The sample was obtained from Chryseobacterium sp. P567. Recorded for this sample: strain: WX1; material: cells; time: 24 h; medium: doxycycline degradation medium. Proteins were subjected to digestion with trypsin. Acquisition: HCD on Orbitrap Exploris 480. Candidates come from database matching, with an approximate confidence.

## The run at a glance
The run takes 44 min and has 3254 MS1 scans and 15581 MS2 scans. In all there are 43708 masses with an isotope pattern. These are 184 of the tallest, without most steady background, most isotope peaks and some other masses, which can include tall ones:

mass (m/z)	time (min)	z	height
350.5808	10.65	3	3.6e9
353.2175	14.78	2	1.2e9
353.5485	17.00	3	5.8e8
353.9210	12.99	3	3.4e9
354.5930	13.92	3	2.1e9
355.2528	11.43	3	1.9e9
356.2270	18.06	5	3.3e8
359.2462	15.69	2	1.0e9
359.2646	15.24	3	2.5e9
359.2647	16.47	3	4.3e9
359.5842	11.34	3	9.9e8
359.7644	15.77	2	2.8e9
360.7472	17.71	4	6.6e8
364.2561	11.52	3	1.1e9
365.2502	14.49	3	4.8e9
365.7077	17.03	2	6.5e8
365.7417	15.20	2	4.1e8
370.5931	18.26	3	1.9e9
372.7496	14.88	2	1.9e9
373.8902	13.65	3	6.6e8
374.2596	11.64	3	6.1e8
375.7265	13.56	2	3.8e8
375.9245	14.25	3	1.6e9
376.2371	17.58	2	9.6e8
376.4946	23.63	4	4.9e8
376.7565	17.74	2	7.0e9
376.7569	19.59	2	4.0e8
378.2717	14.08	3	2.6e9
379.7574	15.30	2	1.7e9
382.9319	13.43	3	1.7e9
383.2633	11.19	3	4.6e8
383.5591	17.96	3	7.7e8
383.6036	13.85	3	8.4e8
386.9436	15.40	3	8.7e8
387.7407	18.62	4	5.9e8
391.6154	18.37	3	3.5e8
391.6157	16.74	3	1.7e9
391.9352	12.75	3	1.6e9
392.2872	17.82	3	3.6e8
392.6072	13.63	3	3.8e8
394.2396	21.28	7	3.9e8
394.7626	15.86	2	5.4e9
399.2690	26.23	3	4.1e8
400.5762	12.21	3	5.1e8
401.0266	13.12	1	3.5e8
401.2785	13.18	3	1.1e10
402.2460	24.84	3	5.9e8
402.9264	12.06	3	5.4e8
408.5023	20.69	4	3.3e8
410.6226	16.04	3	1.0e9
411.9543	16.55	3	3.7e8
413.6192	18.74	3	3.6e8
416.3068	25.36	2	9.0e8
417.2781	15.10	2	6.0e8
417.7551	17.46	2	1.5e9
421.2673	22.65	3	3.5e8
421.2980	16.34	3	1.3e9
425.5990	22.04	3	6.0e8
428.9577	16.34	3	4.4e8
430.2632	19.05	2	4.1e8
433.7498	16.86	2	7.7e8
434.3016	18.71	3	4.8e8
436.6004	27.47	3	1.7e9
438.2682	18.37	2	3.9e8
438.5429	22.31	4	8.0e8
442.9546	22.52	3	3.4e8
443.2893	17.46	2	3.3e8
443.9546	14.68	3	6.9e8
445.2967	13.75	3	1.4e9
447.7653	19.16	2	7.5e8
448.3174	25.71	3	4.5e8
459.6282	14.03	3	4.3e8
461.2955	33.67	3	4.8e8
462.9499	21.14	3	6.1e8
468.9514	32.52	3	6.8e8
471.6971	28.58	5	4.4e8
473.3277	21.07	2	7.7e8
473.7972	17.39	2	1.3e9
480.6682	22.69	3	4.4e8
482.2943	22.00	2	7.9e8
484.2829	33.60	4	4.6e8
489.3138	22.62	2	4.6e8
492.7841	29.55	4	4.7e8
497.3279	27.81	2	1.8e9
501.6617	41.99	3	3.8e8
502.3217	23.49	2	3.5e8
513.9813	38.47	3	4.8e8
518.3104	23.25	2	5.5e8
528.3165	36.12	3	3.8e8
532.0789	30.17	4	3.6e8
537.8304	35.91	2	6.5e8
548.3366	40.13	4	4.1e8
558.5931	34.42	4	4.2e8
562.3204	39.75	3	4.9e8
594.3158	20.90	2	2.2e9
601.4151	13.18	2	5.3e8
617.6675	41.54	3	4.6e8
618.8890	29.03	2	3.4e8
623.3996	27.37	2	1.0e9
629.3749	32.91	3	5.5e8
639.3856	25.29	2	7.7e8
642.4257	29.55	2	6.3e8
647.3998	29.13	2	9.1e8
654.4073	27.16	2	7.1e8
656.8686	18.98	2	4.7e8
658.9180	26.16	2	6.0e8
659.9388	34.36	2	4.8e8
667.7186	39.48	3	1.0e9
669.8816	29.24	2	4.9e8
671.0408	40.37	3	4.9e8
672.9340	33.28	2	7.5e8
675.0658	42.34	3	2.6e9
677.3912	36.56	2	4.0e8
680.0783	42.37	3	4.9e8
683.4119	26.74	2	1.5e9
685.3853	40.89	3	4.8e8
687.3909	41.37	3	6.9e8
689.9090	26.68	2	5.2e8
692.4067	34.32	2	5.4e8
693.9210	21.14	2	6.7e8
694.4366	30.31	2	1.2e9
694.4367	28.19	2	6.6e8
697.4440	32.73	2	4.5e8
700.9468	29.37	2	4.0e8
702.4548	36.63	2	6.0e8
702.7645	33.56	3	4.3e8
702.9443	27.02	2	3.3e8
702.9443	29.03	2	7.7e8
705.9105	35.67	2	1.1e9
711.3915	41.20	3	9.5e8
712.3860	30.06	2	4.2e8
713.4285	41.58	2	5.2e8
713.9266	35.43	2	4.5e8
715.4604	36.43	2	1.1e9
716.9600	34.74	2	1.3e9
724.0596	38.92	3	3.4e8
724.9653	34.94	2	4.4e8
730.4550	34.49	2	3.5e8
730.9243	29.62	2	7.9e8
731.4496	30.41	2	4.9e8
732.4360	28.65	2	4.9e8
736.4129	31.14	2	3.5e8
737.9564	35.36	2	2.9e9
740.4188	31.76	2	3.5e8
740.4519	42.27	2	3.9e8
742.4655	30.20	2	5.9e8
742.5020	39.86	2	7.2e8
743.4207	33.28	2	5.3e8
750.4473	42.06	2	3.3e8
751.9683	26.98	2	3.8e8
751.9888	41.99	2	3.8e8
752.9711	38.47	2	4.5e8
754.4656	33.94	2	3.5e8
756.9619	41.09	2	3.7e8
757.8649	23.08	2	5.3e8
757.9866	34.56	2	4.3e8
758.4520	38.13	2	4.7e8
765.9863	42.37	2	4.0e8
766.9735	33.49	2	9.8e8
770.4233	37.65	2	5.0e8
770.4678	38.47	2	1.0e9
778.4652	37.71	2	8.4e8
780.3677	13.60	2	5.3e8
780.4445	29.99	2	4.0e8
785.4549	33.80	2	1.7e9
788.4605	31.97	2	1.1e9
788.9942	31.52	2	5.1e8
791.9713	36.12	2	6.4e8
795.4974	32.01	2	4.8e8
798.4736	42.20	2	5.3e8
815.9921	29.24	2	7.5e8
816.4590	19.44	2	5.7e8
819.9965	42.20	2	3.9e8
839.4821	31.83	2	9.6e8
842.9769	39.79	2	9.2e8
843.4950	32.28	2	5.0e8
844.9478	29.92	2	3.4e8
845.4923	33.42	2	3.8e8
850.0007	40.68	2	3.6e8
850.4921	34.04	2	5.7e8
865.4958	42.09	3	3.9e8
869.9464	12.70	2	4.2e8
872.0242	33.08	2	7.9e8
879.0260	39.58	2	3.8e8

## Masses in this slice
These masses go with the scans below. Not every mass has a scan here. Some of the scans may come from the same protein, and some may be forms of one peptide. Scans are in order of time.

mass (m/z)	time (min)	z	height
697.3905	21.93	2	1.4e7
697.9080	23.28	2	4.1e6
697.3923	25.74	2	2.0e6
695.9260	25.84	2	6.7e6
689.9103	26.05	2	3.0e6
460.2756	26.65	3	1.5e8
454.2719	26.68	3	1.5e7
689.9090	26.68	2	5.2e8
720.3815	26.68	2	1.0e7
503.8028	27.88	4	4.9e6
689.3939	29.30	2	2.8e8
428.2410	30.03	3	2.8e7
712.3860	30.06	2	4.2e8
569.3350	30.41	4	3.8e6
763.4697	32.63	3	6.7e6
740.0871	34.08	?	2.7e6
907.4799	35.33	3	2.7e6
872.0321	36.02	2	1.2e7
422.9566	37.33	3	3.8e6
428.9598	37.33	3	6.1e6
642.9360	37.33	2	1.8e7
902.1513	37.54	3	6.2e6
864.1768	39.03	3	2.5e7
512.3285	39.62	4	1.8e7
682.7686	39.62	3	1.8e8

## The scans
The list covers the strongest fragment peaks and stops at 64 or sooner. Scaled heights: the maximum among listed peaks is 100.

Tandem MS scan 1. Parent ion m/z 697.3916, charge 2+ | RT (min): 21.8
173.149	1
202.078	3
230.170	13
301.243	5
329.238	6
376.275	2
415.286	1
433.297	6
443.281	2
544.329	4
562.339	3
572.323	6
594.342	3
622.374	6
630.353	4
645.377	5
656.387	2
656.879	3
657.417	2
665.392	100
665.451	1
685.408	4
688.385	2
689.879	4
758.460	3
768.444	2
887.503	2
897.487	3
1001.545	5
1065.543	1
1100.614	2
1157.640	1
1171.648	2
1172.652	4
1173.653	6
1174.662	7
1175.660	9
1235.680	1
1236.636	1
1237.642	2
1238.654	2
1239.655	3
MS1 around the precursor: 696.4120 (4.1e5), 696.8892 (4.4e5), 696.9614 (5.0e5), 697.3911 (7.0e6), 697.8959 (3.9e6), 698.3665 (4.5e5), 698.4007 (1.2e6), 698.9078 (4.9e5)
Identified fragments: 376.275 -> y1 +K[TMT6plex] | 433.297 -> y2 +G | 562.339 -> y3 +E | 1065.543 -> y7 | 329.238 -> b1 +[TMT6plex]-V | 443.281 -> b2 +N | 572.323 -> b3 +E | 685.408 -> b4 +L | 645.377 -> y4-CH4SO | 758.460 -> y5-CH4SO | 887.503 -> y6-CH4SO | 1001.545 -> y7-CH4SO | 768.444 -> b5-CH4SO | 897.487 -> b6-CH4SO | 301.243 -> a1 | 415.286 -> a2 | 544.329 -> a3 | 657.417 -> a4 | 665.392 -> precursor-CH4SO++ | 688.385 -> precursor-H2O++ | 230.170 -> whole tag
Possible peptides:
* [TMT6plex]-VNELM[Oxidation]EGK[TMT6plex] (high)
Source protein: Serine hydroxymethyltransferase (glyA, A0AAD0YTT6, Chryseobacterium indologenes)

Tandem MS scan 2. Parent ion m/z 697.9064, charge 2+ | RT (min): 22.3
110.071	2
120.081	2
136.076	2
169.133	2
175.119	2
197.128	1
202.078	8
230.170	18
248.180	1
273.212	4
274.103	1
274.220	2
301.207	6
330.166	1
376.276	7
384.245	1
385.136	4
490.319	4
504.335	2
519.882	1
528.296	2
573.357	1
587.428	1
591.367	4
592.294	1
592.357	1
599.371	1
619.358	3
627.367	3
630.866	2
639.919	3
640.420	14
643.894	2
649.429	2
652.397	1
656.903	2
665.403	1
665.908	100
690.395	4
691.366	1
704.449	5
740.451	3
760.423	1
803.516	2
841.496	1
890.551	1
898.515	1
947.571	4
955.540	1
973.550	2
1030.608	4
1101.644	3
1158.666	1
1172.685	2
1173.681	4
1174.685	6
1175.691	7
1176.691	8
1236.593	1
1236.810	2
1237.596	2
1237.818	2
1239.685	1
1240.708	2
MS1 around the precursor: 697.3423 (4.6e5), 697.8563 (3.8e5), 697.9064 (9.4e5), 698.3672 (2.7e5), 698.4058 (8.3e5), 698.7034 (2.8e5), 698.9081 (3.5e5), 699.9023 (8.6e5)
Identified fragments: 376.276 -> y1 +K[TMT6plex] | 490.319 -> y2 +N | 591.367 -> y3 +T | 704.449 -> y4 +L | 803.516 -> y5 +V | 890.551 -> y6 +S | 947.571 -> y7 +G | 301.207 -> b1 +[TMT6plex]-A | 592.294 -> b4 +M[Oxidation]GS | 691.366 -> b5 +V | 573.357 -> y3-H2O | 1030.608 -> y8-CH4SO | 384.245 -> b2-CH4SO | 528.296 -> b4-CH4SO | 627.367 -> b5-CH4SO | 740.451 -> b6-CH4SO | 841.496 -> b7-CH4SO | 955.540 -> b8-CH4SO | 273.212 -> a1 | 665.908 -> precursor-CH4SO++ | 230.170 -> whole tag
Possible peptides:
* [TMT6plex]-AM[Oxidation]GSVLTNK[TMT6plex] (fairly high)
Source protein: Serine hydroxymethyltransferase (glyA, A0AAD0YTT6, Chryseobacterium indologenes)

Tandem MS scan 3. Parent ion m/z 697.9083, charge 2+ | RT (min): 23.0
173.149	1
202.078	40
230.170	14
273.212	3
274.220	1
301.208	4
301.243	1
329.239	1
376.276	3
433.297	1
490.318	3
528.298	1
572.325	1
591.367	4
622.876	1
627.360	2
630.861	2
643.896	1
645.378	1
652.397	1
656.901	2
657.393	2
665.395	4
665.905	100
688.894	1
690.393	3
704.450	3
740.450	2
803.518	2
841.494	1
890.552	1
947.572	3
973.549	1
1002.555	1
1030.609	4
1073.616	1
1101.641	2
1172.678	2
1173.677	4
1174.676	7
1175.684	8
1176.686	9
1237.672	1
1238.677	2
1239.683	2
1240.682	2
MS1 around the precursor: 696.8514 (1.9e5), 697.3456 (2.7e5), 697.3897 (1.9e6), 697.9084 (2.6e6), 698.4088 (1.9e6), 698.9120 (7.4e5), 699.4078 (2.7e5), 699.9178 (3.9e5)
The same precursor as scan 2. The peaks in common include scan 2's b1, y1, y2, y3, y4, y5, y6 and y7.
Identified fragments: 376.276 -> y1 +K[TMT6plex] | 490.318 -> y2 +N | 591.367 -> y3 +T | 704.450 -> y4 +L | 803.518 -> y5 +V | 890.552 -> y6 +S | 947.572 -> y7 +G | 301.208 -> b1 +[TMT6plex]-A | 1030.609 -> y8-CH4SO | 528.298 -> b4-CH4SO | 740.450 -> b6-CH4SO | 841.494 -> b7-CH4SO | 273.212 -> a1 | 665.905 -> precursor-CH4SO++ | 230.170 -> whole tag
Possible peptides:
* [TMT6plex]-AM[Oxidation]GSVLTNK[TMT6plex] (fairly high)
Source protein: Serine hydroxymethyltransferase (glyA, A0AAD0YTT6, Chryseobacterium indologenes)

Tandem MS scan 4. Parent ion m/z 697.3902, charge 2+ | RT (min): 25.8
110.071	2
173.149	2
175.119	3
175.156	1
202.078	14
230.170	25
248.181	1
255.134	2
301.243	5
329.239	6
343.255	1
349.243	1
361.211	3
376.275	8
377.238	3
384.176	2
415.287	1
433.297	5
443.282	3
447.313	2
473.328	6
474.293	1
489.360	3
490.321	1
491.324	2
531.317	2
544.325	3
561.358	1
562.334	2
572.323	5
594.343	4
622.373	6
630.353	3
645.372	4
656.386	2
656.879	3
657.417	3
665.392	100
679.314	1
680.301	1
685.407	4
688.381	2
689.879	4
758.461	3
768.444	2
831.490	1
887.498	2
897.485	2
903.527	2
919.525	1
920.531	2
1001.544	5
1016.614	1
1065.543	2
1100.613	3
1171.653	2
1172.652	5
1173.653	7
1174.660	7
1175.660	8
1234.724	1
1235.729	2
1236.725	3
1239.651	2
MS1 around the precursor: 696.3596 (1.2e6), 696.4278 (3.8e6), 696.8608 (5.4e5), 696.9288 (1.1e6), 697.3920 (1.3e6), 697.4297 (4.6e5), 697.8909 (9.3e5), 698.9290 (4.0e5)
The same precursor as scan 1, but 4 min later. Shared peaks include that scan's b1, b2, b3, b4, y1, y2, y3 and y7.
Identified fragments: 376.275 -> y1 +K[TMT6plex] | 433.297 -> y2 +G | 562.334 -> y3 +E | 1065.543 -> y7 | 329.239 -> b1 +[TMT6plex]-V | 443.282 -> b2 +N | 572.323 -> b3 +E | 685.407 -> b4 +L | 645.372 -> y4-CH4SO | 758.461 -> y5-CH4SO | 887.498 -> y6-CH4SO | 1001.544 -> y7-CH4SO | 768.444 -> b5-CH4SO | 897.485 -> b6-CH4SO | 301.243 -> a1 | 415.287 -> a2 | 544.325 -> a3 | 657.417 -> a4 | 665.392 -> precursor-CH4SO++ | 688.381 -> precursor-H2O++ | 230.170 -> whole tag
Possible peptides:
* [TMT6plex]-VNELM[Oxidation]EGK[TMT6plex] (fairly high)
Source protein: Serine hydroxymethyltransferase (glyA, A0AAD0YTT6, Chryseobacterium indologenes)

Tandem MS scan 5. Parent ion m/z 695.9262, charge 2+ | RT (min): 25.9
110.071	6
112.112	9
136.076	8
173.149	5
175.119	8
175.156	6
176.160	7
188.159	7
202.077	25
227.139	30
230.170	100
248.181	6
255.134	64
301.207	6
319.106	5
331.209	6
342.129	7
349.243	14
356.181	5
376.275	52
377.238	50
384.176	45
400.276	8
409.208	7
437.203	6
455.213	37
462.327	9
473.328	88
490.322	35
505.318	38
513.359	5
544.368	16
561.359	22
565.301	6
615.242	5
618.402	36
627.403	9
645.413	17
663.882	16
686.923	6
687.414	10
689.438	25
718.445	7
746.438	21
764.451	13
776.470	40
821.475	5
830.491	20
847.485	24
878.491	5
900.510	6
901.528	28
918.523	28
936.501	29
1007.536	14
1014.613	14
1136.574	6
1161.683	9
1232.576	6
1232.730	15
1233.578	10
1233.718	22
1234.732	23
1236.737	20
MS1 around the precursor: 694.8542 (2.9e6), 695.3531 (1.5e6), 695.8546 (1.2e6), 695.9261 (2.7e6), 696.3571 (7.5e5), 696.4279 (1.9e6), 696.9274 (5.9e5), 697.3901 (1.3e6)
Identified fragments: 376.275 -> y1 +K[TMT6plex] | 473.328 -> y2 +P | 544.368 -> y3 +A | 645.413 -> y4 +T | 830.491 -> y6 +GQ | 901.528 -> y7 +A | 1014.613 -> y8 +I | 377.238 -> b1 +[TMT6plex]-F | 490.322 -> b2 +I | 561.359 -> b3 +A | 746.438 -> b5 +GQ | 847.485 -> b6 +T | 918.523 -> b7 +A | 627.403 -> y4-H2O | 900.510 -> b7-H2O | 349.243 -> a1 | 462.327 -> a2 | 718.445 -> a5 | 686.923 -> precursor-H2O++ | 687.414 -> precursor-NH3++ | 230.170 -> whole tag
Possible peptides:
* [TMT6plex]-FIAGQTAPK[TMT6plex] (high)
Source protein: Succinate--CoA ligase [ADP-forming] subunit alpha (sucD, A0A1Z3W3T2, Chryseobacterium indologenes)

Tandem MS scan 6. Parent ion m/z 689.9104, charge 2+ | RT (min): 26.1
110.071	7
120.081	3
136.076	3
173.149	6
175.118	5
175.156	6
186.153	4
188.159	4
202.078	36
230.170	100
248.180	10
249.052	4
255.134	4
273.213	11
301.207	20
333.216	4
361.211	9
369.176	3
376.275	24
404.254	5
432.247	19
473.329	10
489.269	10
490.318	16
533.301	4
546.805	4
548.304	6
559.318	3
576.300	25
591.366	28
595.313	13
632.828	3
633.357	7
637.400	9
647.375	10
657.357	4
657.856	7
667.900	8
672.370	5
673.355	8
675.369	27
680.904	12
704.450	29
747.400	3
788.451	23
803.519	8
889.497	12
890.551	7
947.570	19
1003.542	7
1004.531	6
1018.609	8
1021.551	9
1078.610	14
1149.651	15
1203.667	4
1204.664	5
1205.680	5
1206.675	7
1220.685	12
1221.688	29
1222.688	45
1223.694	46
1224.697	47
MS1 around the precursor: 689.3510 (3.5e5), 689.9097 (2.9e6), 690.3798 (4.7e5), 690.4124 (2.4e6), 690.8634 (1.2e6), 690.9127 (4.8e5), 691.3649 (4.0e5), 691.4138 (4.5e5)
Relative to scan 2, this peptide measures about 15.99 Da lighter. The peaks in common include scan 2's b1, y1, y2, y3, y4, y5, y6 and y7. Shifted by that mass: that scan's b4 to 576.300, b5 to 675.369.
Identified fragments: 376.275 -> y1 +K[TMT6plex] | 490.318 -> y2 +N | 591.366 -> y3 +T | 704.450 -> y4 +L | 803.519 -> y5 +V | 890.551 -> y6 +S | 947.570 -> y7 +G | 1078.610 -> y8 +M | 301.207 -> b1 +[TMT6plex]-A | 432.247 -> b2 +M | 489.269 -> b3 +G | 576.300 -> b4 +S | 675.369 -> b5 +V | 788.451 -> b6 +L | 889.497 -> b7 +T | 1003.542 -> b8 +N | 657.357 -> b5-H2O | 273.213 -> a1 | 404.254 -> a2 | 548.304 -> a4 | 647.375 -> a5 | 680.904 -> precursor-H2O++ | 230.170 -> whole tag
Possible peptides:
* [TMT6plex]-AMGSVLTNK[TMT6plex] (high)
Source protein: Serine hydroxymethyltransferase (glyA, A0AAD0YTT6, Chryseobacterium indologenes)

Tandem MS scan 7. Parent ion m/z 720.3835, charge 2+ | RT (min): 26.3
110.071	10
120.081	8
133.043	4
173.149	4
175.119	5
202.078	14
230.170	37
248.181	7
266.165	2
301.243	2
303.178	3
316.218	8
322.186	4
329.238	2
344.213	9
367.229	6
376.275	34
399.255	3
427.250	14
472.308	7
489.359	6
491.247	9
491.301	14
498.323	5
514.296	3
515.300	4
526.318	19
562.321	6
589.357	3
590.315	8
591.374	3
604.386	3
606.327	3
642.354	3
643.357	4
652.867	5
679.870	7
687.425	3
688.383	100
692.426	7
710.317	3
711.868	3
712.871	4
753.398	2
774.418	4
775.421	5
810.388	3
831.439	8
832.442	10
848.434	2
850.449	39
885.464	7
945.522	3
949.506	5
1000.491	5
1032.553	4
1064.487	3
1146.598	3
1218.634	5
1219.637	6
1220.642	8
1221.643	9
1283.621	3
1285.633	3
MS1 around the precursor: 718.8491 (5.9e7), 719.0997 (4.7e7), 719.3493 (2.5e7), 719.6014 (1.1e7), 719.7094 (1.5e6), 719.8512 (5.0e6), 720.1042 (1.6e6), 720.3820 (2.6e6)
Identified fragments: 376.275 -> y1 +K[TMT6plex] | 491.301 -> y2 +D | 606.327 -> y3 +D | 753.398 -> y4 +F | 850.449 -> y5 +P | 949.506 -> y6 +V | 344.213 -> b1 +[TMT6plex]-N | 491.247 -> b2 +M[Oxidation] | 590.315 -> b3 +V | 1064.487 -> b7 | 832.442 -> y5-H2O | 1032.553 -> y7-CH4SO | 427.250 -> b2-CH4SO | 526.318 -> b3-CH4SO | 885.464 -> b6-CH4SO | 1000.491 -> b7-CH4SO | 316.218 -> a1 | 562.321 -> a3 | 688.383 -> precursor-CH4SO++ | 711.868 -> precursor-NH3++ | 120.081 -> Imm-F | 230.170 -> whole tag
Possible peptides:
* [TMT6plex]-NM[Oxidation]VPFDDK[TMT6plex] (high)
Source protein: Serine hydroxymethyltransferase (glyA, A0AAD0YTT6, Chryseobacterium indologenes)

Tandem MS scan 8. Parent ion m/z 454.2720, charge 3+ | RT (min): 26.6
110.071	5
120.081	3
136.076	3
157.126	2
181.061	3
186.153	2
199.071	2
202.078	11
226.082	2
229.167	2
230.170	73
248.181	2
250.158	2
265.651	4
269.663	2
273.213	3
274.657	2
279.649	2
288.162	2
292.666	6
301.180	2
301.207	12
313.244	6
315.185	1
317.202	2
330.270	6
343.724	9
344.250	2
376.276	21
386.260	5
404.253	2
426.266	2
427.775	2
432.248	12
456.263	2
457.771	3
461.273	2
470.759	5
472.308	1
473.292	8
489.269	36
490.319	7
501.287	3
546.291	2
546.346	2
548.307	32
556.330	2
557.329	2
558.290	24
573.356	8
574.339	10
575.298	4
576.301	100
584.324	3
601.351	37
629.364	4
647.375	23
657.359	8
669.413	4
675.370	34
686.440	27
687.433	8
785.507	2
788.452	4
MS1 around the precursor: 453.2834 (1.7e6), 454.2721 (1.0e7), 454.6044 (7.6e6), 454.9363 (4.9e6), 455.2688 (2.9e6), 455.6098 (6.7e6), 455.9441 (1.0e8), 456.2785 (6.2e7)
Compared with scan 6, this peptide measures about 18.01 Da lighter. Recurring here: that scan's b1, b2, b3, b4, b5, b6, y1 and y2. Shifted by that mass: that scan's y3 to 573.356, y4 to 686.440, y5 to 785.507.
Identified fragments: 376.276 -> y1 +K[TMT6plex] | 490.319 -> y2 +N | 573.356 -> y3 +T[Dehydrated] | 686.440 -> y4 +L | 343.724 -> y4++ | 785.507 -> y5 +V | 301.207 -> b1 +[TMT6plex]-A | 432.248 -> b2 +M | 489.269 -> b3 +G | 576.301 -> b4 +S | 675.370 -> b5 +V | 788.452 -> b6 +L | 472.308 -> y2-H2O | 473.292 -> y2-NH3 | 556.330 -> y3-NH3 | 669.413 -> y4-NH3 | 558.290 -> b4-H2O | 657.359 -> b5-H2O | 273.213 -> a1 | 404.253 -> a2 | 461.273 -> a3 | 548.307 -> a4 | 647.375 -> a5 | 230.170 -> whole tag
Possible peptides:
* [TMT6plex]-AMGSVLT[Dehydrated]NK[TMT6plex] (fairly high)
Source protein: Serine hydroxymethyltransferase (glyA, A0AAD0YTT6, Chryseobacterium indologenes)

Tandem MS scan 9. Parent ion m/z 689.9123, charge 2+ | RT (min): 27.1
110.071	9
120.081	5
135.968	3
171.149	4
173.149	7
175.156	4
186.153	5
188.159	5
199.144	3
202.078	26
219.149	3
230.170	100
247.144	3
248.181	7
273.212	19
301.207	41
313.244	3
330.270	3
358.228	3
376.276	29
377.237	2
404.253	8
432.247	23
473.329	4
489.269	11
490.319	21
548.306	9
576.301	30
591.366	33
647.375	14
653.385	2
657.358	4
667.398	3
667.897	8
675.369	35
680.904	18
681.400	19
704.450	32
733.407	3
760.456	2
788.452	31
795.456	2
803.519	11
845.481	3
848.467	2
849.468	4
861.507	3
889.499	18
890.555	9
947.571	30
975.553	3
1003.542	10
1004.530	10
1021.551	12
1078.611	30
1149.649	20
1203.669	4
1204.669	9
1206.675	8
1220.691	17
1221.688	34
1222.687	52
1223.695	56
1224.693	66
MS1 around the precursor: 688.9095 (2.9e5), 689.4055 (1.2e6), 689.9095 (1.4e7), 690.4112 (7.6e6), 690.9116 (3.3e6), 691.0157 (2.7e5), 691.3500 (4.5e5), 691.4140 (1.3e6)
Same precursor as scan 6. The peaks in common include that scan's y1, y2, y3, y4, y5, y6, y7 and y8.
Identified fragments: 376.276 -> y1 +K[TMT6plex] | 490.319 -> y2 +N | 591.366 -> y3 +T | 704.450 -> y4 +L | 803.519 -> y5 +V | 890.555 -> y6 +S | 947.571 -> y7 +G | 1078.611 -> y8 +M | 301.207 -> b1 +[TMT6plex]-A | 432.247 -> b2 +M | 489.269 -> b3 +G | 576.301 -> b4 +S | 675.369 -> b5 +V | 788.452 -> b6 +L | 889.499 -> b7 +T | 1003.542 -> b8 +N | 657.358 -> b5-H2O | 273.212 -> a1 | 404.253 -> a2 | 548.306 -> a4 | 647.375 -> a5 | 760.456 -> a6 | 861.507 -> a7 | 975.553 -> a8 | 680.904 -> precursor-H2O++ | 681.400 -> precursor-NH3++ | 230.170 -> whole tag
Possible peptides:
* [TMT6plex]-AMGSVLTNK[TMT6plex] (high)
Source protein: Serine hydroxymethyltransferase (glyA, A0AAD0YTT6, Chryseobacterium indologenes)

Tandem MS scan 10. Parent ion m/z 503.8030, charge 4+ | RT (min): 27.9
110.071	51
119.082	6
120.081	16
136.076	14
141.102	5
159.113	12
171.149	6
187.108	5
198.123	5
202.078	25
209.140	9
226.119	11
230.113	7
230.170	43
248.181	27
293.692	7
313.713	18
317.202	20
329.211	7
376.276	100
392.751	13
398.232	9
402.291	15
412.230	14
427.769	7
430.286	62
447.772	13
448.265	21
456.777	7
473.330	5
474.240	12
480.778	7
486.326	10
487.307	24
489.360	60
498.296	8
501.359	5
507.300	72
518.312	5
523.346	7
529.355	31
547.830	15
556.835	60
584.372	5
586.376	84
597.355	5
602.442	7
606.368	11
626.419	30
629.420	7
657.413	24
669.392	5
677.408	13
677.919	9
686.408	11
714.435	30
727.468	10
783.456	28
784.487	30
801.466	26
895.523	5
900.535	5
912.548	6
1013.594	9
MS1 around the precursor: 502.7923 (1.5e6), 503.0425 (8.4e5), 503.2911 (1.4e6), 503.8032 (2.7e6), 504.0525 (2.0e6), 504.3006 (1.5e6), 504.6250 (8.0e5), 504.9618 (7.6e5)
Identified fragments: none made
Possible peptides: not identified

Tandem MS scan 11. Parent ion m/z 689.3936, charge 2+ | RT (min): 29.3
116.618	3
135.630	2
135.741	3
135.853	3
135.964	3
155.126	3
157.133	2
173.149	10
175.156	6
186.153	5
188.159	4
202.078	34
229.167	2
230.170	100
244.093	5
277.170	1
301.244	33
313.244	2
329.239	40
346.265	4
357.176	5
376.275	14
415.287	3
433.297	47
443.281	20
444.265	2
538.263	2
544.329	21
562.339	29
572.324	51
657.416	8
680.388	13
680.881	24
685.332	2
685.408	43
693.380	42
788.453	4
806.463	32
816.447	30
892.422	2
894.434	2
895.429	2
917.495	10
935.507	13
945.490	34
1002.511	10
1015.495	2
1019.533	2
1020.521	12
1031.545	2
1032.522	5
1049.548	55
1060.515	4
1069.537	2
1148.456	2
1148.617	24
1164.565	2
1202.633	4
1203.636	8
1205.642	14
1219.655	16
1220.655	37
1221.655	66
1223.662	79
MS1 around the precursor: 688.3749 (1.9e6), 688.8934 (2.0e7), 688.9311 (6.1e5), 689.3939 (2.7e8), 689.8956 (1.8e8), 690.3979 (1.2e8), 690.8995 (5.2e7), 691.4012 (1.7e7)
Compared with scan 4, this peptide measures about 15.99 Da lighter. The peaks in common include that scan's b1, b2, b3, b4, y1, y2 and y3. Shifted by that mass: that scan's y7 to 1049.548.
Identified fragments: 376.275 -> y1 +K[TMT6plex] | 433.297 -> y2 +G | 562.339 -> y3 +E | 693.380 -> y4 +M | 806.463 -> y5 +L | 935.507 -> y6 +E | 1049.548 -> y7 +N | 329.239 -> b1 +[TMT6plex]-V | 443.281 -> b2 +N | 572.324 -> b3 +E | 685.408 -> b4 +L | 816.447 -> b5 +M | 945.490 -> b6 +E | 1002.511 -> b7 +G | 788.453 -> y5-H2O | 917.495 -> y6-H2O | 1031.545 -> y7-H2O | 1032.522 -> y7-NH3 | 301.244 -> a1 | 415.287 -> a2 | 544.329 -> a3 | 657.416 -> a4 | 680.388 -> precursor-H2O++ | 680.881 -> precursor-NH3++ | 244.093 -> internal NE | 357.176 -> internal NEL | 230.170 -> whole tag
Possible peptides:
* [TMT6plex]-VNELMEGK[TMT6plex] (high)
Source protein: Serine hydroxymethyltransferase (glyA, A0AAD0YTT6, Chryseobacterium indologenes)

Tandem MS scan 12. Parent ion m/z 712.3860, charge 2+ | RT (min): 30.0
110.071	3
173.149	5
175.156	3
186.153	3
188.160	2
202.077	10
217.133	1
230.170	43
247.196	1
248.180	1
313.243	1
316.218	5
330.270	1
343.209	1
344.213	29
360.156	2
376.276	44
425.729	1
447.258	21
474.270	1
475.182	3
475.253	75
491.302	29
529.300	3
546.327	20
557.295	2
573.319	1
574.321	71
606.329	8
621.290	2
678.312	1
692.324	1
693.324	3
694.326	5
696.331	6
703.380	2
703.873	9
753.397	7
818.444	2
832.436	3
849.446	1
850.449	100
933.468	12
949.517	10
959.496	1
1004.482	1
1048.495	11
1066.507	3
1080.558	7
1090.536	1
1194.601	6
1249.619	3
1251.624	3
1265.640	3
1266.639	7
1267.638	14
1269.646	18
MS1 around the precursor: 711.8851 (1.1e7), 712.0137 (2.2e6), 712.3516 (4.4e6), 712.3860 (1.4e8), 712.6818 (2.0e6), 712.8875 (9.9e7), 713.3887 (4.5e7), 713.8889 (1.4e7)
Compared with scan 7, this peptide measures about 16.00 Da lighter. The peaks in common include that scan's b1, y1, y2, y3, y4, y5 and y6. Moved by the same mass: scan 7's b2 to 475.253, b3 to 574.321, b7 to 1048.495.
Identified fragments: 376.276 -> y1 +K[TMT6plex] | 491.302 -> y2 +D | 606.329 -> y3 +D | 753.397 -> y4 +F | 850.449 -> y5 +P | 425.729 -> y5++ | 949.517 -> y6 +V | 1080.558 -> y7 +M | 344.213 -> b1 +[TMT6plex]-N | 475.253 -> b2 +M | 574.321 -> b3 +V | 818.444 -> b5 +PF | 933.468 -> b6 +D | 1048.495 -> b7 +D | 832.436 -> y5-H2O | 557.295 -> b3-NH3 | 316.218 -> a1 | 447.258 -> a2 | 546.327 -> a3 | 703.380 -> precursor-H2O++ | 703.873 -> precursor-NH3++ | 360.156 -> internal PFD | 475.182 -> internal PFDD | 230.170 -> whole tag
Possible peptides:
* [TMT6plex]-NMVPFDDK[TMT6plex] (high)
Source protein: Serine hydroxymethyltransferase (glyA, A0AAD0YTT6, Chryseobacterium indologenes)

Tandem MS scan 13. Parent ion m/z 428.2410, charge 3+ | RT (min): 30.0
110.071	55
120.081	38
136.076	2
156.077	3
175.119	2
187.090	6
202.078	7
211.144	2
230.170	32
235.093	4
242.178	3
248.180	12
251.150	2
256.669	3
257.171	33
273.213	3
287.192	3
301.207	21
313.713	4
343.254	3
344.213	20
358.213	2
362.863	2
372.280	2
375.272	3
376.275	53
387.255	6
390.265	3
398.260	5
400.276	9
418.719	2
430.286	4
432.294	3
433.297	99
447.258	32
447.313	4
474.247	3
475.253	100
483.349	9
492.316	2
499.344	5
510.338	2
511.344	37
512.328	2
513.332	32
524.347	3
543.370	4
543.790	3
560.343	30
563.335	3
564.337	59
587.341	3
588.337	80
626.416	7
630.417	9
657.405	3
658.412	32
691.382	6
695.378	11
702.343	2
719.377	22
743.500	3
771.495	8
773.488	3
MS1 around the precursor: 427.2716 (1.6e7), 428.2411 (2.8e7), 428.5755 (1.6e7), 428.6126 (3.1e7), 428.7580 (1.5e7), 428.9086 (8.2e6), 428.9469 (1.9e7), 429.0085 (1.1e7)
Identified fragments: 376.275 -> y1 +K[TMT6plex] | 433.297 -> y2 +G | 564.337 -> y3 +M | 695.378 -> y4 +M | 287.192 -> b1 +[TMT6plex]-G | 344.213 -> b2 +G | 475.253 -> b3 +M | 588.337 -> b4 +I | 719.377 -> b5 +M | 447.258 -> a3 | 560.343 -> a4 | 691.382 -> a5 | 230.170 -> whole tag
Possible peptides:
* [TMT6plex]-GGMIMMGK[TMT6plex] (high)
Source protein: Serine hydroxymethyltransferase (glyA, A0AAD0YTT6, Chryseobacterium indologenes)

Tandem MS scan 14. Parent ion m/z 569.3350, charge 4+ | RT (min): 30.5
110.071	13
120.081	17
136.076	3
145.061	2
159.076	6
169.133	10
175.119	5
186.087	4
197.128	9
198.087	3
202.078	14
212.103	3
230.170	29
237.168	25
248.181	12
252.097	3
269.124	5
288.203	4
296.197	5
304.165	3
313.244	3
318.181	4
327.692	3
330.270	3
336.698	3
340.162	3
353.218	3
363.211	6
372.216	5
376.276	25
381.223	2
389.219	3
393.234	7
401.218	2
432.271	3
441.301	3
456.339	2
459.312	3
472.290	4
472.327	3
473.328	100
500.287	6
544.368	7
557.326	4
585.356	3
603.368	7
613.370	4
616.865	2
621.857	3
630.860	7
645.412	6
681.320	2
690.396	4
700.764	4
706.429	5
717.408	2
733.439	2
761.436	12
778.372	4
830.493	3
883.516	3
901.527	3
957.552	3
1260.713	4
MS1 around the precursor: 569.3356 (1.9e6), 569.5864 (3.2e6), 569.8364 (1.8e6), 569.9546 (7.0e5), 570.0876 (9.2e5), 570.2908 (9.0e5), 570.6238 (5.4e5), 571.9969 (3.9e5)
Compared with scan 5, the neutral mass is about 883.47 Da heavier. Recurring here: scan 5's y1, y2, y3, y4, y6 and y7. Moved by the same mass: scan 5's b1 to 1260.713 (b11 here).
Identified fragments: 376.276 -> y1 +K[TMT6plex] | 473.328 -> y2 +P | 237.168 -> y2++ | 544.368 -> y3 +A | 645.412 -> y4 +T | 830.493 -> y6 +GQ | 901.527 -> y7 +A | 159.076 -> b2 +AS | 761.436 -> b6 | 381.223 -> b6++ | 957.552 -> b8 +PV | 557.326 -> b10++ +VG | 1260.713 -> b11 +F | 630.860 -> b11++ | 883.516 -> y7-H2O | 198.087 -> b3-H2O | 372.216 -> b6-H2O++ | 621.857 -> b11-H2O++ | 733.439 -> a6 | 145.061 -> internal SG | 169.133 -> internal PV-CO | 186.087 -> internal GQ | 197.128 -> internal PV | 296.197 -> internal PVV | 304.165 -> internal VGF | 318.181 -> internal GFI | 353.218 -> internal PVVG | 389.219 -> internal GFIA | 441.301 -> internal TK[TMT6plex]-H2O | 459.312 -> internal TK[TMT6plex] | 500.287 -> internal PVVGF | 603.368 -> internal GSTK[TMT6plex] | 613.370 -> internal PVVGFI | 120.081 -> Imm-F | 230.170 -> whole tag
Possible peptides:
* ASGSTK[TMT6plex]PVVGFIAGQTAPK[TMT6plex] (high)
Source protein: Succinate--CoA ligase [ADP-forming] subunit alpha (sucD, A0A1Z3W3T2, Chryseobacterium indologenes)

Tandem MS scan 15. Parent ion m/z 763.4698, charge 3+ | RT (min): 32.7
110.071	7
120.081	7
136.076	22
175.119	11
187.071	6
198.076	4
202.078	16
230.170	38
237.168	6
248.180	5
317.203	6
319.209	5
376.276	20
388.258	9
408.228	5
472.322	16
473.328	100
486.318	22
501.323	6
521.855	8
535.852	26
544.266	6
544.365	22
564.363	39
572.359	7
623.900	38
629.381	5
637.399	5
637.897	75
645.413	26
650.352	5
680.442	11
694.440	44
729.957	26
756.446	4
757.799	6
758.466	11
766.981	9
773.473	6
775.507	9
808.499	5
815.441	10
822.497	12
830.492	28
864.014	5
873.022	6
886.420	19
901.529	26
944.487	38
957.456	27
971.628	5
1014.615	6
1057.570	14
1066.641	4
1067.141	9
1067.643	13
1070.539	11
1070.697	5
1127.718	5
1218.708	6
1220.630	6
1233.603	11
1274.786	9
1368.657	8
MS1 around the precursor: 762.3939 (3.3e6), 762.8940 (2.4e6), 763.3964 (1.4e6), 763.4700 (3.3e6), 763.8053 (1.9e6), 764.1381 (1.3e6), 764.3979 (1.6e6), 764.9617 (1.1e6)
Against scan 14, this peptide measures about 14.08 Da heavier. Recurring here: scan 14's y1, y2, y2++, y3, y4, y6 and y7. Moved by the same mass, divided by the ion's charge: that scan's b6 to 775.507 (b3 here), b6++ to 388.258 (b3++ here), b8 to 971.628 (b5 here), b10++ to 564.363 (b7++ here), b11 to 1274.786 (b8 here).
Identified fragments: 376.276 -> y1 +K[TMT6plex] | 473.328 -> y2 +P | 237.168 -> y2++ | 544.365 -> y3 +A | 645.413 -> y4 +T | 773.473 -> y5 +Q | 830.492 -> y6 +G | 901.529 -> y7 +A | 1014.615 -> y8 +I | 1218.708 -> y10 +GF | 317.203 -> b1 +[TMT6plex]-S | 775.507 -> b3 +TK[TMT6plex] | 388.258 -> b3++ | 971.628 -> b5 +PV | 486.318 -> b5++ | 1070.697 -> b6 +V | 535.852 -> b6++ | 1127.718 -> b7 +G | 564.363 -> b7++ | 1274.786 -> b8 +F | 637.897 -> b8++ | 694.440 -> b9++ +I | 729.957 -> b10++ +A | 758.466 -> b11++ +G | 822.497 -> b12++ +Q | 873.022 -> b13++ +T | 756.446 -> y5-NH3 | 629.381 -> b8-NH3++ | 864.014 -> b13-H2O++ | 757.799 -> precursor-NH3+++ | 120.081 -> Imm-F | 230.170 -> whole tag
Possible peptides:
* [TMT6plex]-STK[TMT6plex]PVVGFIAGQTAPK[TMT6plex] (high)
Source protein: Succinate--CoA ligase [ADP-forming] subunit alpha (sucD, A0A1Z3W3T2, Chryseobacterium indologenes)

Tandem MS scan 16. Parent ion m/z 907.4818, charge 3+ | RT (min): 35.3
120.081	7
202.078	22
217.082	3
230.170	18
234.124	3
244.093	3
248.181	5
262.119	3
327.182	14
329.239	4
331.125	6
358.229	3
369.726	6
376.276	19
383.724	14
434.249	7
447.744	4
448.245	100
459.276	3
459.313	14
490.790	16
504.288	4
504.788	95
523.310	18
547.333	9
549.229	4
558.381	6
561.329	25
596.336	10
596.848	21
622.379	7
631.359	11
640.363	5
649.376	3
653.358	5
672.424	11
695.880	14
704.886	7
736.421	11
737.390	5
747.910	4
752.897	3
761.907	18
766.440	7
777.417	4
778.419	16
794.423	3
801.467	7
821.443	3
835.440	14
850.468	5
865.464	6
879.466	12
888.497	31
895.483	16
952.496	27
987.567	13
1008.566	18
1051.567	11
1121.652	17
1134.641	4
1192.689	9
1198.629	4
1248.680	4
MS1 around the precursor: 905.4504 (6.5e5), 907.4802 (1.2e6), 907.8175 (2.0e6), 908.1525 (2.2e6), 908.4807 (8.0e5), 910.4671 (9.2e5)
Identified fragments: 376.276 -> y1 +K[TMT6plex] | 523.310 -> y2 +M[Oxidation] | 622.379 -> y3 +V | 736.421 -> y4 +N | 865.464 -> y5 +E | 952.496 -> y6 +S | 1051.567 -> y7 +V | 1198.629 -> y8 +F | 358.229 -> b1 +[TMT6plex]-Q | 459.276 -> b2 +T | 596.336 -> b3 +H | 653.358 -> b4 +G | 327.182 -> b4++ | 766.440 -> b5 +L | 383.724 -> b5++ | 895.483 -> b6 +E | 448.245 -> b6++ | 1008.566 -> b7 +L | 504.788 -> b7++ | 1121.652 -> b8 +I | 561.329 -> b8++ | 1192.689 -> b9 +A | 596.848 -> b9++ | 640.363 -> b10++ +S | 704.886 -> b11++ +E | 761.907 -> b12++ +N | 835.440 -> b13++ +F | 459.313 -> y2-CH4SO | 558.381 -> y3-CH4SO | 672.424 -> y4-CH4SO | 801.467 -> y5-CH4SO | 888.497 -> y6-CH4SO | 987.567 -> y7-CH4SO | 1134.641 -> y8-CH4SO | 1248.680 -> y9-CH4SO | 631.359 -> b10-H2O++ | 695.880 -> b11-H2O++ | 752.897 -> b12-H2O++ | 217.082 -> internal SE | 234.124 -> internal NF-CO | 244.093 -> internal EN | 262.119 -> internal NF | 331.125 -> internal SEN | 120.081 -> Imm-F | 230.170 -> whole tag
Possible peptides:
* [TMT6plex]-QTHGLELIASENFVSENVM[Oxidation]K[TMT6plex] (high)
Source protein: Serine hydroxymethyltransferase (glyA, A0AAD0YTT6, Chryseobacterium indologenes)

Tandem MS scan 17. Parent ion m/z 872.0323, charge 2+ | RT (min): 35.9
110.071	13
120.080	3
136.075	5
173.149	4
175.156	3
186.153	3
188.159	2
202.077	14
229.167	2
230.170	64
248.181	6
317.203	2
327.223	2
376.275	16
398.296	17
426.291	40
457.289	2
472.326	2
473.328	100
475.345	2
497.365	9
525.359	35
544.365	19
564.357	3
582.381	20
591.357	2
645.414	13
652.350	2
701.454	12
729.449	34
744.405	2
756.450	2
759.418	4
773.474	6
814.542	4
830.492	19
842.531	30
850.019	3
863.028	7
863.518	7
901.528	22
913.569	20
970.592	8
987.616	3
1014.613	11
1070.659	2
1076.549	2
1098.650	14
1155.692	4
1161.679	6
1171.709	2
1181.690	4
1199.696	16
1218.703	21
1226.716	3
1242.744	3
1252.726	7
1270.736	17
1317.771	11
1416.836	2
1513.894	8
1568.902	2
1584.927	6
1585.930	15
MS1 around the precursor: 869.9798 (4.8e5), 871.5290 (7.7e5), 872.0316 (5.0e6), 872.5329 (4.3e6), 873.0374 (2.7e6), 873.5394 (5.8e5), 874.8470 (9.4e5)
Relative to scan 5, this peptide measures about 352.21 Da heavier. The peaks in common include scan 5's y1, y2, y3, y4, y6, y7 and y8. Shifted by that mass: scan 5's b1 to 729.449 (b5 here), b2 to 842.531 (b6 here), b3 to 913.569 (b7 here), b5 to 1098.650 (b9 here), b6 to 1199.696 (b10 here).
Identified fragments: 376.275 -> y1 +K[TMT6plex] | 473.328 -> y2 +P | 544.365 -> y3 +A | 645.414 -> y4 +T | 773.474 -> y5 +Q | 830.492 -> y6 +G | 901.528 -> y7 +A | 1014.613 -> y8 +I | 1161.679 -> y9 +F | 1218.703 -> y10 +G | 1317.771 -> y11 +V | 1416.836 -> y12 +V | 327.223 -> b1 +[TMT6plex]-P | 426.291 -> b2 +V | 525.359 -> b3 +V | 582.381 -> b4 +G | 729.449 -> b5 +F | 842.531 -> b6 +I | 913.569 -> b7 +A | 970.592 -> b8 +G | 1098.650 -> b9 +Q | 1199.696 -> b10 +T | 1270.736 -> b11 +A | 756.450 -> y5-NH3 | 1181.690 -> b10-H2O | 1252.726 -> b11-H2O | 398.296 -> a2 | 497.365 -> a3 | 701.454 -> a5 | 814.542 -> a6 | 1070.659 -> a9 | 1171.709 -> a10 | 1242.744 -> a11 | 863.028 -> precursor-H2O++ | 863.518 -> precursor-NH3++ | 120.080 -> Imm-F | 230.170 -> whole tag
Possible peptides:
* [TMT6plex]-PVVGFIAGQTAPK[TMT6plex] (high)
Source protein: Succinate--CoA ligase [ADP-forming] subunit alpha (sucD, A0A1Z3W3T2, Chryseobacterium indologenes)

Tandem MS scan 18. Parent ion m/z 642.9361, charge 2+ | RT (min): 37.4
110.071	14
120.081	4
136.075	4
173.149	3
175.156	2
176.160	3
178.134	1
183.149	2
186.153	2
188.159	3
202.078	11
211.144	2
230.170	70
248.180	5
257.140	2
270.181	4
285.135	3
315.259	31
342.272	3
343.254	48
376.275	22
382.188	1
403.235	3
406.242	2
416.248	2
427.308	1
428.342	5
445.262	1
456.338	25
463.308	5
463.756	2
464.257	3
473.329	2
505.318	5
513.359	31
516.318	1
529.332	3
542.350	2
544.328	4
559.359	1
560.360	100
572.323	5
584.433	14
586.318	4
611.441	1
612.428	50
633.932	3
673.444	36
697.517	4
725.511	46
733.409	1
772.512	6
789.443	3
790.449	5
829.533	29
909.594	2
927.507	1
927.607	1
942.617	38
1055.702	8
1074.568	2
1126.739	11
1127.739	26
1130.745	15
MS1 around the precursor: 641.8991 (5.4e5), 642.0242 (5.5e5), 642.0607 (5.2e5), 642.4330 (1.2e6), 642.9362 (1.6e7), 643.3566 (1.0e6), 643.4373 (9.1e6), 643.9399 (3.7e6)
Identified fragments: 376.275 -> y1 +K[TMT6plex] | 463.308 -> y2 +S | 560.360 -> y3 +P | 673.444 -> y4 +L | 772.512 -> y5 +V | 829.533 -> y6 +G | 942.617 -> y7 +L | 343.254 -> b1 +[TMT6plex]-I | 456.338 -> b2 +L | 513.359 -> b3 +G | 612.428 -> b4 +V | 725.511 -> b5 +L | 909.594 -> b7 +PS | 542.350 -> y3-H2O | 315.259 -> a1 | 428.342 -> a2 | 584.433 -> a4 | 697.517 -> a5 | 633.932 -> precursor-H2O++ | 183.149 -> internal LP-CO | 211.144 -> internal LP | 270.181 -> internal LGV | 230.170 -> whole tag
Possible peptides:
* [TMT6plex]-ILGVLPSK[TMT6plex] (high)
Source protein: Peptidylprolyl isomerase (EU348_21290, A0A411DT60, Chryseobacterium indologenes)

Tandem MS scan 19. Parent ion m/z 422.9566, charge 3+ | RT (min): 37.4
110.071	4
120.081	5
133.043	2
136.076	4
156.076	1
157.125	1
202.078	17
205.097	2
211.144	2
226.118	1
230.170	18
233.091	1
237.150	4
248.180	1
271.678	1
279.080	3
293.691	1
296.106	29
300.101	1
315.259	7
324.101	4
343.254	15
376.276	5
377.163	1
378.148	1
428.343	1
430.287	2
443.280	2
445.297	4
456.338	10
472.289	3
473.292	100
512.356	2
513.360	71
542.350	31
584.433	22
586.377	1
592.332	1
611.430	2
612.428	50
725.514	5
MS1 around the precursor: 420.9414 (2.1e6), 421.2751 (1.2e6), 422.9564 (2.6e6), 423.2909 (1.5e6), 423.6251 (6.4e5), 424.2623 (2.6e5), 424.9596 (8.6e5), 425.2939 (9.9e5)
Compared with scan 18, the neutral mass is about 18.01 Da lighter. Shared peaks include that scan's b1, b2, b3, b4, b5 and y1. Shifted by that mass: scan 18's y2 to 445.297, y3 to 542.350.
Identified fragments: 376.276 -> y1 +K[TMT6plex] | 445.297 -> y2 +S[Dehydrated] | 542.350 -> y3 +P | 271.678 -> y3++ | 343.254 -> b1 +[TMT6plex]-I | 456.338 -> b2 +L | 513.360 -> b3 +G | 612.428 -> b4 +V | 725.514 -> b5 +L | 315.259 -> a1 | 428.343 -> a2 | 584.433 -> a4 | 211.144 -> internal LP | 230.170 -> whole tag
Possible peptides:
* [TMT6plex]-ILGVLPS[Dehydrated]K[TMT6plex] (fairly high)
Source protein: Peptidylprolyl isomerase (EU348_21290, A0A411DT60, Chryseobacterium indologenes)

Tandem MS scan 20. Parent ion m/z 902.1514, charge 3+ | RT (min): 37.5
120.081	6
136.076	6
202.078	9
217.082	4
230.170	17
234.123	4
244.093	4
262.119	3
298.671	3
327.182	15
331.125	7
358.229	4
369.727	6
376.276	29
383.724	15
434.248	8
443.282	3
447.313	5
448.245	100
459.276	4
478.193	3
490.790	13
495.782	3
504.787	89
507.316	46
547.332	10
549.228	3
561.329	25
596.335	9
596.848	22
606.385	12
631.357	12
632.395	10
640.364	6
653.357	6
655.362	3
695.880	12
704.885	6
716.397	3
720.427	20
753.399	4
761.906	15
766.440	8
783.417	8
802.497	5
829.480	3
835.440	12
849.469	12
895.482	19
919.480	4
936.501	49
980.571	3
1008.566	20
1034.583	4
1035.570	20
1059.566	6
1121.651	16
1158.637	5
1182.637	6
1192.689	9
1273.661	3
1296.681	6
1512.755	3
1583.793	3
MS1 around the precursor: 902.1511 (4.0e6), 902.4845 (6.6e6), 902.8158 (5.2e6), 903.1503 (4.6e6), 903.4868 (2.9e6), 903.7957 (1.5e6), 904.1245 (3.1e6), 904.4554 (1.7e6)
Relative to scan 16, the neutral mass is about 15.99 Da lighter. Recurring here: scan 16's b8++, b9, b9++, b10++, b11++, b12++, b13++ and y1. Shifted by that mass: scan 16's y2 to 507.316, y3 to 606.385, y4 to 720.427, y5 to 849.469, y6 to 936.501.
Identified fragments: 376.276 -> y1 +K[TMT6plex] | 507.316 -> y2 +M | 606.385 -> y3 +V | 720.427 -> y4 +N | 849.469 -> y5 +E | 936.501 -> y6 +S | 1035.570 -> y7 +V | 1182.637 -> y8 +F | 1296.681 -> y9 +N | 1512.755 -> y11 +SE | 1583.793 -> y12 +A | 358.229 -> b1 +[TMT6plex]-Q | 459.276 -> b2 +T | 596.335 -> b3 +H | 298.671 -> b3++ | 653.357 -> b4 +G | 327.182 -> b4++ | 766.440 -> b5 +L | 383.724 -> b5++ | 895.482 -> b6 +E | 448.245 -> b6++ | 1008.566 -> b7 +L | 504.787 -> b7++ | 1121.651 -> b8 +I | 561.329 -> b8++ | 1192.689 -> b9 +A | 596.848 -> b9++ | 640.364 -> b10++ +S | 704.885 -> b11++ +E | 761.906 -> b12++ +N | 835.440 -> b13++ +F | 919.480 -> y6-NH3 | 495.782 -> b7-H2O++ | 631.357 -> b10-H2O++ | 695.880 -> b11-H2O++ | 753.399 -> b12-NH3++ | 980.571 -> a7 | 217.082 -> internal SE | 234.123 -> internal NF-CO | 244.093 -> internal EN | 262.119 -> internal NF | 331.125 -> internal SEN | 478.193 -> internal SENF | 120.081 -> Imm-F | 230.170 -> whole tag
Possible peptides:
* [TMT6plex]-QTHGLELIASENFVSENVMK[TMT6plex] (high)
Source protein: Serine hydroxymethyltransferase (glyA, A0AAD0YTT6, Chryseobacterium indologenes)

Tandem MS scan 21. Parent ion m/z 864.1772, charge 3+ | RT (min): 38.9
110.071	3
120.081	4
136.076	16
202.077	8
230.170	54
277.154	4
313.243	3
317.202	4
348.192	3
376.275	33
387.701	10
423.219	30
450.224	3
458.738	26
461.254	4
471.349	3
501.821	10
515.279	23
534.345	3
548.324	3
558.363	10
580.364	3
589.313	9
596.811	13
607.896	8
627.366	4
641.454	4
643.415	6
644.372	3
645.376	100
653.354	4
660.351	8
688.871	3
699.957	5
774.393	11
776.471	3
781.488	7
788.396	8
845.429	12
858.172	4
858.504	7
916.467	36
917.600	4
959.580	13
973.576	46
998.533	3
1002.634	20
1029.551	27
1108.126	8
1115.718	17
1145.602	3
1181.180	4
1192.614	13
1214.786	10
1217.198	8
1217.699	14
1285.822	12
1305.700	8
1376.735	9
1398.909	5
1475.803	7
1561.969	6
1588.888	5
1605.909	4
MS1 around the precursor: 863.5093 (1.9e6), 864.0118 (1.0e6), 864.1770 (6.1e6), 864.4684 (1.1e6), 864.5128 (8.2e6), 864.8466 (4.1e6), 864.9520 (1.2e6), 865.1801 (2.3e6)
Identified fragments: 376.275 -> y1 +K[TMT6plex] | 548.324 -> y3 +GD | 645.376 -> y4 +P | 1002.634 -> y5 +K[TMT6plex] | 501.821 -> y5++ | 1115.718 -> y6 +L | 558.363 -> y6++ | 1214.786 -> y7 +V | 607.896 -> y7++ | 1285.822 -> y8 +A | 643.415 -> y8++ | 1398.909 -> y9 +L | 699.957 -> y9++ | 1561.969 -> y10 +Y | 781.488 -> y10++ | 317.202 -> b1 +[TMT6plex]-S | 461.254 -> b3 +GS | 589.313 -> b4 +Q | 660.351 -> b5 +A | 774.393 -> b6 +N | 845.429 -> b7 +A | 916.467 -> b8 +A | 1029.551 -> b9 +I | 1192.614 -> b10 +Y | 1305.700 -> b11 +L | 1376.735 -> b12 +A | 1475.803 -> b13 +V | 1588.888 -> b14 +L | 973.576 -> b15++ +K[TMT6plex] | 1108.126 -> b18++ +PGD | 627.366 -> y4-H2O | 858.172 -> precursor-H2O+++ | 858.504 -> precursor-NH3+++ | 277.154 -> internal IY | 348.192 -> internal AIY | 471.349 -> internal LK[TMT6plex] | 641.454 -> internal AVLK[TMT6plex] | 136.076 -> Imm-Y | 230.170 -> whole tag
Possible peptides:
* [TMT6plex]-SGSQANAAIYLAVLK[TMT6plex]PGDK[TMT6plex] (high)
Source protein: Serine hydroxymethyltransferase (glyA, A0AAD0YTT6, Chryseobacterium indologenes)

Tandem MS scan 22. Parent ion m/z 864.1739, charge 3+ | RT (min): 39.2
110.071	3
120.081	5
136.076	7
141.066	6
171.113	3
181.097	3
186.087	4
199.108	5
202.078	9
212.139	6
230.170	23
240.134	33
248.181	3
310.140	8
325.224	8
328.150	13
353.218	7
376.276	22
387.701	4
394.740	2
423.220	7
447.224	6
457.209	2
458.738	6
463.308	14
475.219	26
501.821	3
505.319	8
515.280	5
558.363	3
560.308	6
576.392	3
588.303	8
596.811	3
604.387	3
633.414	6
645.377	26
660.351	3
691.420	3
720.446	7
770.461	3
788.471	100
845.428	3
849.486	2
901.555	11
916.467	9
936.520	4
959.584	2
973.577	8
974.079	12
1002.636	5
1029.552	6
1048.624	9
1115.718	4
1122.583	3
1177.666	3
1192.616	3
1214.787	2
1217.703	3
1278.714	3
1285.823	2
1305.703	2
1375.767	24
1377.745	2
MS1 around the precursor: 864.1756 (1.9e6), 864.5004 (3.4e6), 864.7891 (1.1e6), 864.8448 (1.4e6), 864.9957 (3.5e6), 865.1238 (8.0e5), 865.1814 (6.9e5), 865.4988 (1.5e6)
The same precursor as scan 21 and at about the same time. Shared peaks include scan 21's y1, y4, y5, y5++, y6, y6++, y7 and y8.
Identified fragments: 376.276 -> y1 +K[TMT6plex] | 645.377 -> y4 +PGD | 1002.636 -> y5 +K[TMT6plex] | 501.821 -> y5++ | 1115.718 -> y6 +L | 558.363 -> y6++ | 1214.787 -> y7 +V | 1285.823 -> y8 +A | 660.351 -> b5 | 845.428 -> b7 +NA | 916.467 -> b8 +A | 1029.552 -> b9 +I | 1192.616 -> b10 +Y | 1305.703 -> b11 +L | 973.577 -> b15++ | 136.076 -> Imm-Y | 230.170 -> whole tag | 974.079 -> b15++ iso1
Possible peptides:
* [TMT6plex]-SGSQANAAIYLAVLK[TMT6plex]PGDK[TMT6plex] (high)
Source protein: Serine hydroxymethyltransferase (glyA, A0AAD0YTT6, Chryseobacterium indologenes)

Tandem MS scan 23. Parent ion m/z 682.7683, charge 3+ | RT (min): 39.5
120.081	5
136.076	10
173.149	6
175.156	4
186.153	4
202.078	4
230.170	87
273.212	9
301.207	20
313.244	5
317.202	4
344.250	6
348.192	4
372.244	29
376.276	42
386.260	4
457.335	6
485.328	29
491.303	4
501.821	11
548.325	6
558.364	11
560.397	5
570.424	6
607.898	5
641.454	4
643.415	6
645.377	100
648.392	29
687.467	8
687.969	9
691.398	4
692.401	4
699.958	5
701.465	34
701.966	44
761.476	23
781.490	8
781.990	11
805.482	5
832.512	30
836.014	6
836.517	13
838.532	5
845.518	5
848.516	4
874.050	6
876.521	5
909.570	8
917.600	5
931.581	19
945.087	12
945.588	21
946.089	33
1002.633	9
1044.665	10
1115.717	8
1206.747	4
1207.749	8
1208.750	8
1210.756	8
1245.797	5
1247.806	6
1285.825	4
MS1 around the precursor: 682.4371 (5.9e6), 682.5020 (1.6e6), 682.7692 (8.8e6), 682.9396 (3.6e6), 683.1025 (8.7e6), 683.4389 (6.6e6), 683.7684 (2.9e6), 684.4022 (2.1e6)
Compared with scan 22, this peptide measures about 544.22 Da lighter. The peaks in common include scan 22's y1, y4, y5, y5++, y6, y6++ and y8. Moved by the same mass: scan 22's b7 to 301.207 (b1 here), b8 to 372.244 (b2 here), b9 to 485.328 (b3 here), b10 to 648.392 (b4 here), b11 to 761.476 (b5 here).
Identified fragments: 376.276 -> y1 +K[TMT6plex] | 491.303 -> y2 +D | 548.325 -> y3 +G | 645.377 -> y4 +P | 1002.633 -> y5 +K[TMT6plex] | 501.821 -> y5++ | 1115.717 -> y6 +L | 558.364 -> y6++ | 607.898 -> y7++ +V | 1285.825 -> y8 +A | 643.415 -> y8++ | 699.958 -> y9++ +L | 781.490 -> y10++ +Y | 301.207 -> b1 +[TMT6plex]-A | 372.244 -> b2 +A | 485.328 -> b3 +I | 648.392 -> b4 +Y | 761.476 -> b5 +L | 832.512 -> b6 +A | 931.581 -> b7 +V | 1044.665 -> b8 +L | 701.465 -> b9++ +K[TMT6plex] | 836.014 -> b12++ +PGD | 273.212 -> a1 | 344.250 -> a2 | 457.335 -> a3 | 348.192 -> internal AIY | 641.454 -> internal AVLK[TMT6plex] | 136.076 -> Imm-Y | 230.170 -> whole tag | 701.966 -> b9++ iso1 | 781.990 -> y10++ iso1
Possible peptides:
* [TMT6plex]-AAIYLAVLK[TMT6plex]PGDK[TMT6plex] (high)
Source protein: Serine hydroxymethyltransferase (glyA, A0AAD0YTT6, Chryseobacterium indologenes)

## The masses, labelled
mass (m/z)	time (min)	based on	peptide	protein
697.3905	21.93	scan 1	[TMT6plex]-VNELM[Oxidation]EGK[TMT6plex]	glyA
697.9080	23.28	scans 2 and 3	[TMT6plex]-AM[Oxidation]GSVLTNK[TMT6plex]	glyA
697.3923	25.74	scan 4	[TMT6plex]-VNELM[Oxidation]EGK[TMT6plex]	glyA
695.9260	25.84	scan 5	[TMT6plex]-FIAGQTAPK[TMT6plex]	sucD
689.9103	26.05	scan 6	[TMT6plex]-AMGSVLTNK[TMT6plex]	glyA
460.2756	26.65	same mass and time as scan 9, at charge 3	[TMT6plex]-AMGSVLTNK[TMT6plex]	glyA
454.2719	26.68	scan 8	[TMT6plex]-AMGSVLT[Dehydrated]NK[TMT6plex]	glyA
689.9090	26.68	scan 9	[TMT6plex]-AMGSVLTNK[TMT6plex]	glyA
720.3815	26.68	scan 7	[TMT6plex]-NM[Oxidation]VPFDDK[TMT6plex]	glyA
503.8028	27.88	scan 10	unassigned	-
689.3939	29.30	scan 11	[TMT6plex]-VNELMEGK[TMT6plex]	glyA
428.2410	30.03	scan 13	[TMT6plex]-GGMIMMGK[TMT6plex]	glyA
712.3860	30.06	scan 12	[TMT6plex]-NMVPFDDK[TMT6plex]	glyA
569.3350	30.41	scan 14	ASGSTK[TMT6plex]PVVGFIAGQTAPK[TMT6plex]	sucD
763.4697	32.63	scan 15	[TMT6plex]-STK[TMT6plex]PVVGFIAGQTAPK[TMT6plex]	sucD
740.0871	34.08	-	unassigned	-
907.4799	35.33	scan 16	[TMT6plex]-QTHGLELIASENFVSENVM[Oxidation]K[TMT6plex]	glyA
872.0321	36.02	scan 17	[TMT6plex]-PVVGFIAGQTAPK[TMT6plex]	sucD
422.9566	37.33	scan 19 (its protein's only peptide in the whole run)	[TMT6plex]-ILGVLPS[Dehydrated]K[TMT6plex]	Peptidylprolyl isomerase (A0A411DT60) (rests on one peptide)
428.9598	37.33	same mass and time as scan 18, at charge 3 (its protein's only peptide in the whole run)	[TMT6plex]-ILGVLPSK[TMT6plex]	Peptidylprolyl isomerase (A0A411DT60) (rests on one peptide)
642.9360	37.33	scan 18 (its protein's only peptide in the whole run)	[TMT6plex]-ILGVLPSK[TMT6plex]	Peptidylprolyl isomerase (A0A411DT60) (rests on one peptide)
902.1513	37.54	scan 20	[TMT6plex]-QTHGLELIASENFVSENVMK[TMT6plex]	glyA
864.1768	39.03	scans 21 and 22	[TMT6plex]-SGSQANAAIYLAVLK[TMT6plex]PGDK[TMT6plex]	glyA
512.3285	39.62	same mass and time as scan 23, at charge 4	[TMT6plex]-AAIYLAVLK[TMT6plex]PGDK[TMT6plex]	glyA
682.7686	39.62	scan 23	[TMT6plex]-AAIYLAVLK[TMT6plex]PGDK[TMT6plex]	glyA

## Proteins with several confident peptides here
- Scans 1, 2, 3, 4, 6, 7, 8, 9, 11, 12, 13, 16, 20, 21, 22 and 23: 7 peptides of Serine hydroxymethyltransferase (glyA, A0AAD0YTT6, Chryseobacterium indologenes). These scans cover residues 15-43, 86-104, 226-233, 350-357 and 409-416 of its 421 residues.
- Scans 5, 14, 15 and 17: 4 peptides of Succinate--CoA ligase [ADP-forming] subunit alpha (sucD, A0A1Z3W3T2, Chryseobacterium indologenes). These scans cover residues 224-242 of its 290 residues.